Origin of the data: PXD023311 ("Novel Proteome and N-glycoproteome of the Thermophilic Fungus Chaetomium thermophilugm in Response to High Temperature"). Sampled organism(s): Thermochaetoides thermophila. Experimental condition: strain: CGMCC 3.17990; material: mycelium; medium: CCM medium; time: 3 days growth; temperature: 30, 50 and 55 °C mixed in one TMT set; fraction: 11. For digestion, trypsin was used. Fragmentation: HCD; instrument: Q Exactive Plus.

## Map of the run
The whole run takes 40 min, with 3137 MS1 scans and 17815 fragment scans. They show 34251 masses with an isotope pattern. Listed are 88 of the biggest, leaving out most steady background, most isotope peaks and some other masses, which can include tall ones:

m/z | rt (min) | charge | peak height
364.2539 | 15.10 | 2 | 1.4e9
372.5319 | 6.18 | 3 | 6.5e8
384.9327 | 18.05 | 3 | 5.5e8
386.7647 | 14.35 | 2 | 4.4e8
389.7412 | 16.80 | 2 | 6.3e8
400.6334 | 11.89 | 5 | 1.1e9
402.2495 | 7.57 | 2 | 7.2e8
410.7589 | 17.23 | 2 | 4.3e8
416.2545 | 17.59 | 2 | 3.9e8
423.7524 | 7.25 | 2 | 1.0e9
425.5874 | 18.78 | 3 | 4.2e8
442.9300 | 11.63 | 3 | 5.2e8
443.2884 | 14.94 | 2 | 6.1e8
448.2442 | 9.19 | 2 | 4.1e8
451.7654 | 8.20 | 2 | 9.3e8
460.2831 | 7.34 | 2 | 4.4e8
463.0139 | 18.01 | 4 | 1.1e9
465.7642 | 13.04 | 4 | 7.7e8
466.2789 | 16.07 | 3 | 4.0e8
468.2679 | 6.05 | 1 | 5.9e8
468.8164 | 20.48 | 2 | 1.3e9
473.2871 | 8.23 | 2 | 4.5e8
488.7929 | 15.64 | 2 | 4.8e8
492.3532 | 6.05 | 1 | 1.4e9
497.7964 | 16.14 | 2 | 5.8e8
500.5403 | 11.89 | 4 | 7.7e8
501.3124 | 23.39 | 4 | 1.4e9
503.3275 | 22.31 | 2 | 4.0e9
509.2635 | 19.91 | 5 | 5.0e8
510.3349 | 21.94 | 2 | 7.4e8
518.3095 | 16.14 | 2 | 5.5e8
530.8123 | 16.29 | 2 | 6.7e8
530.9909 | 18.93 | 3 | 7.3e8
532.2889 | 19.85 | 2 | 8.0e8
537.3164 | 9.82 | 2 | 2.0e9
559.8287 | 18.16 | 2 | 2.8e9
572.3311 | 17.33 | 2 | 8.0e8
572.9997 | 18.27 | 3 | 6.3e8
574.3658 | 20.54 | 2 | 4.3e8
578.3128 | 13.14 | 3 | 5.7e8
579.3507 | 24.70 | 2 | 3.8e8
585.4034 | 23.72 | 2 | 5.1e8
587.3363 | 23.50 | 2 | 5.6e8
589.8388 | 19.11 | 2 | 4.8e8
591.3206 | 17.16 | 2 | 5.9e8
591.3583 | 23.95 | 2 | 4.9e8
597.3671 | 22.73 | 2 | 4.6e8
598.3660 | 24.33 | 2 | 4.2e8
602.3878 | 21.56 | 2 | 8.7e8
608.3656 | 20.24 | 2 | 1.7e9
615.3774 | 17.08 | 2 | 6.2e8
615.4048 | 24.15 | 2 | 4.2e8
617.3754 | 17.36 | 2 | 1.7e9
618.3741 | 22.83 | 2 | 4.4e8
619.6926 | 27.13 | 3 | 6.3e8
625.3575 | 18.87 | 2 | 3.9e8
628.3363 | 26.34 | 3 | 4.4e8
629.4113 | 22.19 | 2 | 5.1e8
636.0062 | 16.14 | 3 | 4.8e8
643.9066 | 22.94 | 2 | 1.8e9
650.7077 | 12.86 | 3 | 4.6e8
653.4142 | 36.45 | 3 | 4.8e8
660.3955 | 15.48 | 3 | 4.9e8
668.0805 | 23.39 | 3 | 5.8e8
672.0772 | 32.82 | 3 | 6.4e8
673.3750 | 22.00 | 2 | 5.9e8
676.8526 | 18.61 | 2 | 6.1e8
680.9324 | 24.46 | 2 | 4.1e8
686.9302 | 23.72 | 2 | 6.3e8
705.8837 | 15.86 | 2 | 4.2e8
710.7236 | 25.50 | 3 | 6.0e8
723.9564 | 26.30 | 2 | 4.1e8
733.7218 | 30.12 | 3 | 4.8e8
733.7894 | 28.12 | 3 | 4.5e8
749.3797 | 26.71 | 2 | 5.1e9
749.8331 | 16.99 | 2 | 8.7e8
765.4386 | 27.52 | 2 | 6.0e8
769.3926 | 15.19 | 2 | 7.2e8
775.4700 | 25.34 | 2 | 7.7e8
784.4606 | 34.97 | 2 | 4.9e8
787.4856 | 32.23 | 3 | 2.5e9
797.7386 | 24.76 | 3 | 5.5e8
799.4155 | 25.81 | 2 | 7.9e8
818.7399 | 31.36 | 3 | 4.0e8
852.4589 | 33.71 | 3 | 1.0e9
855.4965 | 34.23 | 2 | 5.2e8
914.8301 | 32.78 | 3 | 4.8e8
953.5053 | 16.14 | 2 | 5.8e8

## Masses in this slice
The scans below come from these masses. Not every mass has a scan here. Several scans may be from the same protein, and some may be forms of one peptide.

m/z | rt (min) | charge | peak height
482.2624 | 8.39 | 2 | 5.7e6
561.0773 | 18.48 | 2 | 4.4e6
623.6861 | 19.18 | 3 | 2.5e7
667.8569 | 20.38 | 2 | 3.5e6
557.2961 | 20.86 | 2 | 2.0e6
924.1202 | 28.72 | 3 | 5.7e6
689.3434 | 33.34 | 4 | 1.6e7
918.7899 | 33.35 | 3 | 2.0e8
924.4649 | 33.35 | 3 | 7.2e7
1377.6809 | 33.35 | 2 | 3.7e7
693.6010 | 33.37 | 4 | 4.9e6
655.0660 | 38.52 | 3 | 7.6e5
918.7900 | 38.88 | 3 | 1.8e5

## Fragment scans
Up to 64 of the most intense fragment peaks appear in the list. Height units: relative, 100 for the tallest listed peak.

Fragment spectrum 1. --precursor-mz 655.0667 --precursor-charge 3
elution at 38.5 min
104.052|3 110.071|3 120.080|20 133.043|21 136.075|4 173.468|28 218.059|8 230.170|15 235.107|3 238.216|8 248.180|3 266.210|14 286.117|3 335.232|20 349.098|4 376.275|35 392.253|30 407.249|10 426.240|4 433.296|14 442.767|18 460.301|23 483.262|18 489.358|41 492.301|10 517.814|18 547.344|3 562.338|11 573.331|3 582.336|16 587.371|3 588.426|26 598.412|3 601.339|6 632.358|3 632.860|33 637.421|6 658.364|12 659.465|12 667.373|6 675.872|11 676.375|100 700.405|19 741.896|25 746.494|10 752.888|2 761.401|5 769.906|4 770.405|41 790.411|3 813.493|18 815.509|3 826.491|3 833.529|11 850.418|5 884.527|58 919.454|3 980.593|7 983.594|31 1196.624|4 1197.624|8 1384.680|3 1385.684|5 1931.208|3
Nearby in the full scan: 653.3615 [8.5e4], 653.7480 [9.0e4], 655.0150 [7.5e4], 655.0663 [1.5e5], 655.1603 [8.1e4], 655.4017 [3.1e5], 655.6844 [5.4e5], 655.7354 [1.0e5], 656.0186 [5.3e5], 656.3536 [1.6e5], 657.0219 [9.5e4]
Annotation: 884.527 -> b6; 489.358 -> y2; 376.275 -> y1; 983.594 -> b7; 588.426 -> y3; 120.080 -> immonium F; 700.405 -> b4; 813.493 -> b5; 230.170 -> intact tag; 659.465 -> y4; 833.529 -> y6; 746.494 -> y5; 980.593 -> y7; 601.339 -> b3; 815.509 -> y6-H2O
Possible sequences:
1) [TMT6plex]-LEEVLAVFSSAVLK[TMT6plex] (prob. 99%)

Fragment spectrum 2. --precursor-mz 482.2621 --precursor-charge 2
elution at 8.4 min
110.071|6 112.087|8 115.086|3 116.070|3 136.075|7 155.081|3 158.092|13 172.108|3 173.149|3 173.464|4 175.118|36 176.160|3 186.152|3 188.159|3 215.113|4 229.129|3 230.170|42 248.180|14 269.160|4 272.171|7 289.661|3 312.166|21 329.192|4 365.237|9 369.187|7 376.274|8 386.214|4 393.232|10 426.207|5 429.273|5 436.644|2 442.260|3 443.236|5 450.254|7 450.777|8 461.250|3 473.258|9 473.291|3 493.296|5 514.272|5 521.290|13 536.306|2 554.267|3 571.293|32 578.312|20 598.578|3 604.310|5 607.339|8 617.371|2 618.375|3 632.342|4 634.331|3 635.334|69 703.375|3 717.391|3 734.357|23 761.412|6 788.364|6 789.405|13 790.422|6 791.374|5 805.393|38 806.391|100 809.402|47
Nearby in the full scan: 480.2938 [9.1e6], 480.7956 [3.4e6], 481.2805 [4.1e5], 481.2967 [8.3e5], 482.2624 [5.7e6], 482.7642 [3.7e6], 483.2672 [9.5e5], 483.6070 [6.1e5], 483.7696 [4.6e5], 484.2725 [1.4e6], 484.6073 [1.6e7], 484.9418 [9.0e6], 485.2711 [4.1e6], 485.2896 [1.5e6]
Annotation: 635.334 -> b5; 230.170 -> intact tag; 175.118 -> y1; 571.293 -> y7; 312.166 -> y3-NH3; 578.312 -> b4; 521.290 -> b3; 158.092 -> y1-NH3; 789.405 -> b7; 393.232 -> b1; 365.237 -> a1; 473.258 -> precursor-H2O 2+; 112.087 -> immonium R-NH3; 607.339 -> a5; 369.187 -> y4-NH3; 450.254 -> b2; 136.075 -> immonium Y; 761.412 -> a7; 426.207 -> y5-NH3; 443.236 -> y5; 514.272 -> y6; 493.296 -> a3; 215.113 -> y2-NH3; 329.192 -> y3; 386.214 -> y4; 155.081 -> internal-GP; 554.267 -> y7-NH3
Possible sequences:
1) [TMT6plex]-YGAGGPGR (prob. 99%)

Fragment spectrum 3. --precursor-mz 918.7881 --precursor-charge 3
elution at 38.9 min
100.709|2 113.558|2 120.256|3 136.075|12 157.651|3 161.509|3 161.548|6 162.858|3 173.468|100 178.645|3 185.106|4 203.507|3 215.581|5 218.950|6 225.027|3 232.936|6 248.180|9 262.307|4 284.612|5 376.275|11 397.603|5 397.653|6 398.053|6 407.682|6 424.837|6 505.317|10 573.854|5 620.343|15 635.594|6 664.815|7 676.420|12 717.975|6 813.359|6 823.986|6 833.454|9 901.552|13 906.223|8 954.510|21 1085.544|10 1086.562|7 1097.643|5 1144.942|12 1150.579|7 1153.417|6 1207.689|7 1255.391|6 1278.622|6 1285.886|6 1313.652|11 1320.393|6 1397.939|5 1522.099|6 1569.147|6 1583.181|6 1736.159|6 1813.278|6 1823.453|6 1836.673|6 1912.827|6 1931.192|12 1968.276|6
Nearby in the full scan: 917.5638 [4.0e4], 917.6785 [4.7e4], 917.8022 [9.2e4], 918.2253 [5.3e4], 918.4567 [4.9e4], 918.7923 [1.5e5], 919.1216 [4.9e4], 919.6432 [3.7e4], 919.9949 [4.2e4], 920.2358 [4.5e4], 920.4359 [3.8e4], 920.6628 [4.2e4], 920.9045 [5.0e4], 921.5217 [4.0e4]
Annotation: 954.510 -> b6; 620.343 -> y3; 676.420 -> b4; 136.075 -> immonium Y; 376.275 -> y1; 1313.652 -> b9; 505.317 -> y2; 1085.544 -> b7; 833.454 -> y5; 1150.579 -> y8; 1278.622 -> y9
Possible sequences:
1) [TMT6plex]-VAYLYDMIDYQDTTNVDEK[TMT6plex] (prob. 99%)

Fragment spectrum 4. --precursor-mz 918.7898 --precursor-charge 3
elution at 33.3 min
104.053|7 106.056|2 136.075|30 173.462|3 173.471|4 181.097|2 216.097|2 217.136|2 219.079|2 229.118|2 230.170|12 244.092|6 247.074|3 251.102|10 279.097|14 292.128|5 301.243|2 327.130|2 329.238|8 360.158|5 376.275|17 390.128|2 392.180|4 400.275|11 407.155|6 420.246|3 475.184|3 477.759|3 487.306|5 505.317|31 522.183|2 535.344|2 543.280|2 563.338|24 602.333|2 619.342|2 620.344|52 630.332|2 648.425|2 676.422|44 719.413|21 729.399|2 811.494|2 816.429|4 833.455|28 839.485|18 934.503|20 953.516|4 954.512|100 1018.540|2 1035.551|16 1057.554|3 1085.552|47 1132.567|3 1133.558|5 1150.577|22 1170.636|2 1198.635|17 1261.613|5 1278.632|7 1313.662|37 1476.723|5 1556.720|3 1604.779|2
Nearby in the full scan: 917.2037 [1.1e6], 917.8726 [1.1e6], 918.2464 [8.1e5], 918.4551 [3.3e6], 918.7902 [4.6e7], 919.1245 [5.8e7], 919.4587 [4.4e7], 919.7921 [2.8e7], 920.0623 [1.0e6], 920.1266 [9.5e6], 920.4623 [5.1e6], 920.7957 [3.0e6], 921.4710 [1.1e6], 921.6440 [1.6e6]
The same precursor as scan 3, but 6 min earlier. Recurring here: scan 3's b7, b9, y1, y2, y3, y5, y8 and y9.
Annotation: 954.512 -> b6; 620.344 -> y3; 1085.552 -> b7; 676.422 -> b4; 1313.662 -> b9; 505.317 -> y2; 136.075 -> immonium Y; 833.455 -> y5; 563.338 -> b3; 1150.577 -> y8; 719.413 -> y4; 934.503 -> y6; 839.485 -> b5; 376.275 -> y1; 1198.635 -> b8; 1035.551 -> y7; 279.097 -> internal-YD; 230.170 -> intact tag; 400.275 -> b2; 251.102 -> internal-YD-CO; 329.238 -> b1; 1278.632 -> y9; 104.053 -> immonium M; 244.092 -> internal-QD; 407.155 -> internal-DYQ; 1261.613 -> y9-NH3; 1133.558 -> y8-NH3; 1476.723 -> b10; 487.306 -> y2-H2O; 292.128 -> internal-YQ; 360.158 -> internal-DMI; 816.429 -> y5-NH3; 392.180 -> internal-LYD; 1057.554 -> a7; 247.074 -> internal-DM; 1132.567 -> y8-H2O; 1556.720 -> y11; 475.184 -> internal-DMID; 216.097 -> internal-TN; 602.333 -> y3-H2O; 1170.636 -> a8; 535.344 -> a3; 648.425 -> a4; 219.079 -> internal-DM-CO; 301.243 -> a1; 522.183 -> internal-DYQD; 229.118 -> internal-ID; 1604.779 -> b11; 811.494 -> a5
Possible sequences:
1) [TMT6plex]-VAYLYDMIDYQDTTNVDEK[TMT6plex] (prob. 99%)

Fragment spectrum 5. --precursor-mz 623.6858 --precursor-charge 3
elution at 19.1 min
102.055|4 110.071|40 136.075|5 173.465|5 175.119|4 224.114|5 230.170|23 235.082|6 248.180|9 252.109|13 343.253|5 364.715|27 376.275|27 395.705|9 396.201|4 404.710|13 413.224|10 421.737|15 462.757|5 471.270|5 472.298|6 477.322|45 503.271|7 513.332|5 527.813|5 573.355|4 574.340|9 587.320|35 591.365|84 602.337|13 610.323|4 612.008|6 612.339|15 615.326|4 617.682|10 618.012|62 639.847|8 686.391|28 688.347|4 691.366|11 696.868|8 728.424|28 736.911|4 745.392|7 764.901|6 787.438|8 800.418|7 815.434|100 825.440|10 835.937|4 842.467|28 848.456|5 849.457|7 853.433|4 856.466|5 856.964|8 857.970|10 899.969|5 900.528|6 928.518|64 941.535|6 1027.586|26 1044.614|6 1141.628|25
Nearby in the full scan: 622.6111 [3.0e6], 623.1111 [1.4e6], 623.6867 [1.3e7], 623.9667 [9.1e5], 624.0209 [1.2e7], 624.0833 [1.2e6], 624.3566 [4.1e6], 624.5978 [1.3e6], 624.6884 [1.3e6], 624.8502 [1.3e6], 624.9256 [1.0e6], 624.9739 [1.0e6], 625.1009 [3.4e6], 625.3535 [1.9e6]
Annotation: 815.434 -> b5; 591.365 -> y3; 928.518 -> b6; 618.012 -> precursor-NH3 3+; 477.322 -> y2; 110.071 -> immonium H; 587.320 -> b3; 686.391 -> b4; 842.467 -> y5; 728.424 -> y4; 376.275 -> y1; 364.715 -> y4 2+; 1027.586 -> b7; 1141.628 -> b8; 230.170 -> intact tag; 421.737 -> y5 2+; 252.109 -> internal-NH; 825.440 -> y5-NH3; 617.682 -> precursor-H2O 3+; 413.224 -> y5-NH3 2+; 574.340 -> y3-NH3; 639.847 -> b9 2+; 696.868 -> b10 2+; 787.438 -> a5; 472.298 -> b2; 941.535 -> y6; 343.253 -> b1; 527.813 -> y7 2+; 462.757 -> y6-NH3 2+; 224.114 -> internal-NH-CO; 471.270 -> y6 2+; 102.055 -> immonium E; 573.355 -> y3-H2O
Possible sequences:
1) [TMT6plex]-LEDVELVNHNTK[TMT6plex] (prob. 99%)

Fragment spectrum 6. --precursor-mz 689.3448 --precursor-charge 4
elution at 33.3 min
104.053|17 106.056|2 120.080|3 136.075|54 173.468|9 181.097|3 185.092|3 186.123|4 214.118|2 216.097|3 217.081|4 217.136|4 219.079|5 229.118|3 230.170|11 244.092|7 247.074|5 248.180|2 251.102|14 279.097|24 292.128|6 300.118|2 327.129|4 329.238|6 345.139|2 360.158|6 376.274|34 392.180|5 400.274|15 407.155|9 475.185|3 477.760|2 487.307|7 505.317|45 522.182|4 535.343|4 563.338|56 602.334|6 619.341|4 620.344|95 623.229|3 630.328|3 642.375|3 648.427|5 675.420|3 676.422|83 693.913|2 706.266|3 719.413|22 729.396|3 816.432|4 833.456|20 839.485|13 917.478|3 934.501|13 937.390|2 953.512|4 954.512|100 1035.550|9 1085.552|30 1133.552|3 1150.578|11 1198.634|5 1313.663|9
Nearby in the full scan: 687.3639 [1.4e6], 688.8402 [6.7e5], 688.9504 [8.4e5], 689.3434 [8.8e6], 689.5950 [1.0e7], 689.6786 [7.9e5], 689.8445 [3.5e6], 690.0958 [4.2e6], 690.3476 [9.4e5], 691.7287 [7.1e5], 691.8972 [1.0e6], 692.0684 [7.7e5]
The same neutral mass as scan 4, at another charge and at about the same time. Recurring here: scan 4's y1, y2, y3, y4, y5, y6, y7 and y8.
Annotation: 954.512 -> b6; 620.344 -> y3; 676.422 -> b4; 563.338 -> b3; 136.075 -> immonium Y; 505.317 -> y2; 376.274 -> y1; 1085.552 -> b7; 279.097 -> internal-YD; 719.413 -> y4; 833.456 -> y5; 104.053 -> immonium M; 400.274 -> b2; 251.102 -> internal-YD-CO; 839.485 -> b5; 934.501 -> y6; 1150.578 -> y8; 230.170 -> intact tag; 407.155 -> internal-DYQ; 1035.550 -> y7; 1313.663 -> b9; 244.092 -> internal-QD; 487.307 -> y2-H2O; 329.238 -> b1; 360.158 -> internal-DMI; 292.128 -> internal-YQ; 602.334 -> y3-H2O; 392.180 -> internal-LYD; 648.427 -> a4; 1198.634 -> b8; 219.079 -> internal-DM-CO; 247.074 -> internal-DM; 522.182 -> internal-DYQD; 816.432 -> y5-NH3; 535.343 -> a3; 186.123 -> internal-NV-CO; 217.081 -> internal-DT; 327.129 -> internal-QDT-H2O; 216.097 -> internal-TN; 1133.552 -> y8-NH3; 475.185 -> internal-DMID; 229.118 -> internal-ID; 917.478 -> y6-NH3; 345.139 -> internal-QDT; 214.118 -> internal-NV
Possible sequences:
1) [TMT6plex]-VAYLYDMIDYQDTTNVDEK[TMT6plex] (prob. 99%)

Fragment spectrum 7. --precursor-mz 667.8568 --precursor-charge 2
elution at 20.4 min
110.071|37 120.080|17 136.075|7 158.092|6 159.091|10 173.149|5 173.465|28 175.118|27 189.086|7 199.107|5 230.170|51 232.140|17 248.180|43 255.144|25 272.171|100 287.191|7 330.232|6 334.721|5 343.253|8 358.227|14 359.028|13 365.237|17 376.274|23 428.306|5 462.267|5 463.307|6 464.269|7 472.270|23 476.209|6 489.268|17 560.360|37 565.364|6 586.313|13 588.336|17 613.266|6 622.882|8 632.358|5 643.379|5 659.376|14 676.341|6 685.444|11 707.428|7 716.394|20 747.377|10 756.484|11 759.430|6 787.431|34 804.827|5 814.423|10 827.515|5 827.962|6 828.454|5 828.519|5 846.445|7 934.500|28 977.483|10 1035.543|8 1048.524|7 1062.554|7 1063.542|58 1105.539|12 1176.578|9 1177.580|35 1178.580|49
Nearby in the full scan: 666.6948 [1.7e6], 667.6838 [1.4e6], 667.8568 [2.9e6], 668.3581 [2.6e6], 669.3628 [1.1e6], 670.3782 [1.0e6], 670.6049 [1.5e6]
Annotation: 272.171 -> y2; 1063.542 -> b9; 230.170 -> intact tag; 787.431 -> b7; 934.500 -> b8; 175.118 -> y1; 255.144 -> y2-NH3; 716.394 -> b6; 588.336 -> b4; 489.268 -> b3; 120.080 -> immonium F; 659.376 -> b5; 358.227 -> b2; 977.483 -> y9; 747.377 -> y7; 1035.543 -> a9; 846.445 -> y8; 1048.524 -> y10; 287.191 -> b1; 330.232 -> a2; 158.092 -> y1-NH3; 676.341 -> y6
Possible sequences:
1) [TMT6plex]-GAMVAGAFEPR (prob. 99%)

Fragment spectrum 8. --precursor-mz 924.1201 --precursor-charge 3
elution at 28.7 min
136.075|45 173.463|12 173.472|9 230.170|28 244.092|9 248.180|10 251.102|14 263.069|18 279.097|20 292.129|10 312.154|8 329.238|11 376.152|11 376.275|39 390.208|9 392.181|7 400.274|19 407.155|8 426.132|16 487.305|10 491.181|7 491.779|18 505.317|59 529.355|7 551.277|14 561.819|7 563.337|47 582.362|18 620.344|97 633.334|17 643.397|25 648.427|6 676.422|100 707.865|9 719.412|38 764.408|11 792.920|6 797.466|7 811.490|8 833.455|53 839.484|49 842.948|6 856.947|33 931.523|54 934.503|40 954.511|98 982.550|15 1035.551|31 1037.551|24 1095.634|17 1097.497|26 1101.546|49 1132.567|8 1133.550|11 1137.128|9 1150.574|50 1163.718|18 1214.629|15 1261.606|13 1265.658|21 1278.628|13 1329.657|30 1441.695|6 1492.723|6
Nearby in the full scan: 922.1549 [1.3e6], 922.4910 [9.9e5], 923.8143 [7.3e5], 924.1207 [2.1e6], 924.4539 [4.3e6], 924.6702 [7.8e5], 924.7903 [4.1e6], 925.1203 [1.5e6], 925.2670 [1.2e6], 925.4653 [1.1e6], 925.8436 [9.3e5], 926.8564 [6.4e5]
Relative to scan 6, this peptide measures about 15.99 Da heavier. The peaks in common include that scan's y1, y2, y3, y4, y5, y6, y7 and y8. Moved by the same mass: that scan's b7 to 1101.546, b8 to 1214.629, b9 to 1329.657.
Annotation: 676.422 -> b4; 954.511 -> b6; 620.344 -> y3; 505.317 -> y2; 833.455 -> y5; 1150.574 -> y8; 839.484 -> b5; 1101.546 -> b7; 563.337 -> b3; 136.075 -> immonium Y; 934.503 -> y6; 376.275 -> y1; 719.412 -> y4; 1035.551 -> y7; 1329.657 -> b9; 230.170 -> intact tag; 1037.551 -> b7-CH4SO; 1265.658 -> b9-CH4SO; 279.097 -> internal-YD; 400.274 -> b2; 263.069 -> internal-DM[Oxidation]; 426.132 -> internal-YDM[Oxidation]; 1214.629 -> b8; 251.102 -> internal-YD-CO; 1278.628 -> y9; 1261.606 -> y9-NH3; 329.238 -> b1; 1133.550 -> y8-NH3; 376.152 -> internal-DM[Oxidation]I; 487.305 -> y2-H2O; 292.129 -> internal-YQ; 244.092 -> internal-QD; 407.155 -> internal-DYQ; 1132.567 -> y8-H2O; 811.490 -> a5; 392.181 -> internal-LYD; 491.181 -> internal-DM[Oxidation]ID; 1492.723 -> b10; 648.427 -> a4; 1441.695 -> y10
Possible sequences:
1) [TMT6plex]-VAYLYDM[Oxidation]IDYQDTTNVDEK[TMT6plex] (prob. 99%)

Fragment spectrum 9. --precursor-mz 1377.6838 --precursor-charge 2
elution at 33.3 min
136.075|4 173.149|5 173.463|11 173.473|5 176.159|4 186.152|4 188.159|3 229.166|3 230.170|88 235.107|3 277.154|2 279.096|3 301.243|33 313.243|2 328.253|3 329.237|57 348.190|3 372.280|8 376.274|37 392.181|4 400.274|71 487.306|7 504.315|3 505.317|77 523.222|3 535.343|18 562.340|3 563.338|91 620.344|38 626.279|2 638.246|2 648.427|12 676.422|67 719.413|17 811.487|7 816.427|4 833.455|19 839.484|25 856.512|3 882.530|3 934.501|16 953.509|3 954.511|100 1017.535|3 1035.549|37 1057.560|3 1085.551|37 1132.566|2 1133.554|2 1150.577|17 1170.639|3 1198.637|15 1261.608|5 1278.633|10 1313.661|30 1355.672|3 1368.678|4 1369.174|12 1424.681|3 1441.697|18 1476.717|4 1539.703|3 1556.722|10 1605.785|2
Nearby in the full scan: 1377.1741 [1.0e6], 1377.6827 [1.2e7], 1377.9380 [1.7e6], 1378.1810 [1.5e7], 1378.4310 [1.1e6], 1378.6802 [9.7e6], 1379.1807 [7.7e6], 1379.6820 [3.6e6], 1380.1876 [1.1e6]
The same neutral mass as scan 6, at another charge and at about the same time. Shared peaks include that scan's y1, y2, y3, y4, y5, y6, y7 and y8.
Annotation: 954.511 -> b6; 563.338 -> b3; 230.170 -> intact tag; 505.317 -> y2; 400.274 -> b2; 676.422 -> b4; 329.237 -> b1; 620.344 -> y3; 376.274 -> y1; 1035.549 -> y7; 1085.551 -> b7; 301.243 -> a1; 1313.661 -> b9; 839.484 -> b5; 833.455 -> y5; 1441.697 -> y10; 535.343 -> a3; 1150.577 -> y8; 719.413 -> y4; 934.501 -> y6; 1198.637 -> b8; 648.427 -> a4; 1369.174 -> precursor-NH3 2+; 1278.633 -> y9; 1556.722 -> y11; 372.280 -> a2; 487.306 -> y2-H2O; 811.487 -> a5; 1261.608 -> y9-NH3; 816.427 -> y5-NH3; 1476.717 -> b10; 1368.678 -> precursor-H2O 2+; 136.075 -> immonium Y; 392.181 -> internal-LYD; 1017.535 -> y7-H2O; 1057.560 -> a7; 348.190 -> internal-AYL; 235.107 -> internal-AY; 1539.703 -> y11-NH3; 523.222 -> internal-LYDM; 1424.681 -> y10-NH3; 1170.639 -> a8; 279.096 -> internal-YD; 1133.554 -> y8-NH3; 1132.566 -> y8-H2O; 277.154 -> internal-YL
Possible sequences:
1) [TMT6plex]-VAYLYDMIDYQDTTNVDEK[TMT6plex] (prob. 99%)

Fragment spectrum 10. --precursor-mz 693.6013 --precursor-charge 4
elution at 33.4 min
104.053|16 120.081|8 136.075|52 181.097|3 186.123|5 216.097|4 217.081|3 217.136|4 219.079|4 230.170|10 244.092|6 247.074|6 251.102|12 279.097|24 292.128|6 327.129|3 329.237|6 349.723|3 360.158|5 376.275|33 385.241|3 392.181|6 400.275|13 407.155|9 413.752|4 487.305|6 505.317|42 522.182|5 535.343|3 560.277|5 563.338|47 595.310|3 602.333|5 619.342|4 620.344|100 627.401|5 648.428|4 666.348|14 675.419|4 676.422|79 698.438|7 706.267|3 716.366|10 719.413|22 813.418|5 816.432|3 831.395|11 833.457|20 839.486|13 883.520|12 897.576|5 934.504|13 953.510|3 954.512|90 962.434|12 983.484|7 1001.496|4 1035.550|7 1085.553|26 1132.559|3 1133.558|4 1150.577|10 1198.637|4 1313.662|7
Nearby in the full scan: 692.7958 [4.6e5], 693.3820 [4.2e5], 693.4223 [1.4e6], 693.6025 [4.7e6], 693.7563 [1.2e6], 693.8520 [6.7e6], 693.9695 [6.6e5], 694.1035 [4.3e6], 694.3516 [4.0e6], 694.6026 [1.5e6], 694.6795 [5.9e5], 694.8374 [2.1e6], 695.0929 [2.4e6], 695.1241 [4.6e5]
Annotation: 620.344 -> y3; 954.512 -> b6; 676.422 -> b4; 136.075 -> immonium Y; 563.338 -> b3; 505.317 -> y2; 376.275 -> y1; 279.097 -> internal-YD; 719.413 -> y4; 833.457 -> y5; 104.053 -> immonium M; 400.275 -> b2; 839.486 -> b5; 934.504 -> y6; 251.102 -> internal-YD-CO; 1150.577 -> y8; 230.170 -> intact tag; 407.155 -> internal-DYQ; 1035.550 -> y7; 292.128 -> internal-YQ; 487.305 -> y2-H2O; 392.181 -> internal-LYD; 244.092 -> internal-QD; 329.237 -> b1; 522.182 -> internal-DYQD; 602.333 -> y3-H2O; 648.428 -> a4; 216.097 -> internal-TN; 1133.558 -> y8-NH3; 535.343 -> a3; 816.432 -> y5-NH3; 217.081 -> internal-DT; 1132.559 -> y8-H2O
Possible sequences:
1) [TMT6plex]-VAYLYDM[Oxidation]IDYQDTTNVDEK[TMT6plex] at M+1 (prob. 90%)

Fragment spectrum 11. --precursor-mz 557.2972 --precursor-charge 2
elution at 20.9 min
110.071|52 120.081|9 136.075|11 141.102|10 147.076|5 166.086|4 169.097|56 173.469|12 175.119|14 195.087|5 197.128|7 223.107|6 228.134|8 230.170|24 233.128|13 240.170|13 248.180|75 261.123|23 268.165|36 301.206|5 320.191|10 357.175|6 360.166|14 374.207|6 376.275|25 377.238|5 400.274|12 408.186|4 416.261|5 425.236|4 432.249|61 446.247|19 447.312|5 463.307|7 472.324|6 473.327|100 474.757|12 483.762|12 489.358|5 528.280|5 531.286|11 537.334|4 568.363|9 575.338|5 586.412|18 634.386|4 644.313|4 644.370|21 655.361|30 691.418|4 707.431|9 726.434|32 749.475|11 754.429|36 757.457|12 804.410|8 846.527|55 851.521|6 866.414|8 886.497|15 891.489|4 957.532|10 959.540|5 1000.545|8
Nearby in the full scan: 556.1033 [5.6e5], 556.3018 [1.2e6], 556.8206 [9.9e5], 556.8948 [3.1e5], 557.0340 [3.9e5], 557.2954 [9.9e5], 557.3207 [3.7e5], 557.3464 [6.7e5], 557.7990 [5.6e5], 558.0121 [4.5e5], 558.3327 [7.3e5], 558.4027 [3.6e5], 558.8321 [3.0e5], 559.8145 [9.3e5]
Annotation: 644.370 -> y5; 175.119 -> y1; 757.457 -> y6; 531.286 -> y4; 1000.545 -> y8; 416.261 -> y3
Possible sequences:
1) [Acetyl]-ADQLLDQLR (prob. 90%)

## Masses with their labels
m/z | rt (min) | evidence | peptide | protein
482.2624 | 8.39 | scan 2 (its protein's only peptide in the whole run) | [TMT6plex]-YGAGGPGR | Mso1 N-terminal domain-containing protein (G0SFD5) (rests on one peptide)
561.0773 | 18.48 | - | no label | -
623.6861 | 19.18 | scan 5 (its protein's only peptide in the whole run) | [TMT6plex]-LEDVELVNHNTK[TMT6plex] | NADH-cytochrome b5 reductase (G0SF05) (rests on one peptide)
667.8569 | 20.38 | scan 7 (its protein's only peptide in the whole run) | [TMT6plex]-GAMVAGAFEPR | (4-O-methyl)-D-glucuronate--lignin esterase (G0SD28) (rests on one peptide)
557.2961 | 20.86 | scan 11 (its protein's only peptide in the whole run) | [Acetyl]-ADQLLDQLR | Signal peptidase complex subunit 1 (G0S504) (rests on one peptide)
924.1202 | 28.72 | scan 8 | [TMT6plex]-VAYLYDM[Oxidation]IDYQDTTNVDEK[TMT6plex] | Putative mitochondrial peroxiredoxin prx1 protein (G0SAT5)
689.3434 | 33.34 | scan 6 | [TMT6plex]-VAYLYDMIDYQDTTNVDEK[TMT6plex] | Putative mitochondrial peroxiredoxin prx1 protein (G0SAT5)
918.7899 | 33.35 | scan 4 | [TMT6plex]-VAYLYDMIDYQDTTNVDEK[TMT6plex] | Putative mitochondrial peroxiredoxin prx1 protein (G0SAT5)
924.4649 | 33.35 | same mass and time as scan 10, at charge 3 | [TMT6plex]-VAYLYDM[Oxidation]IDYQDTTNVDEK[TMT6plex] at M+1 | Putative mitochondrial peroxiredoxin prx1 protein (G0SAT5)
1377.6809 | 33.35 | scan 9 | [TMT6plex]-VAYLYDMIDYQDTTNVDEK[TMT6plex] | Putative mitochondrial peroxiredoxin prx1 protein (G0SAT5)
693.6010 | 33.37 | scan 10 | [TMT6plex]-VAYLYDM[Oxidation]IDYQDTTNVDEK[TMT6plex] at M+1 | Putative mitochondrial peroxiredoxin prx1 protein (G0SAT5)
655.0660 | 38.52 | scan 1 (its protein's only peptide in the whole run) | [TMT6plex]-LEEVLAVFSSAVLK[TMT6plex] | HAUS augmin-like complex subunit 6 N-terminal domain-containing protein (G0S6S7) (rests on one peptide)
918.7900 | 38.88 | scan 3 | [TMT6plex]-VAYLYDMIDYQDTTNVDEK[TMT6plex] | Putative mitochondrial peroxiredoxin prx1 protein (G0SAT5)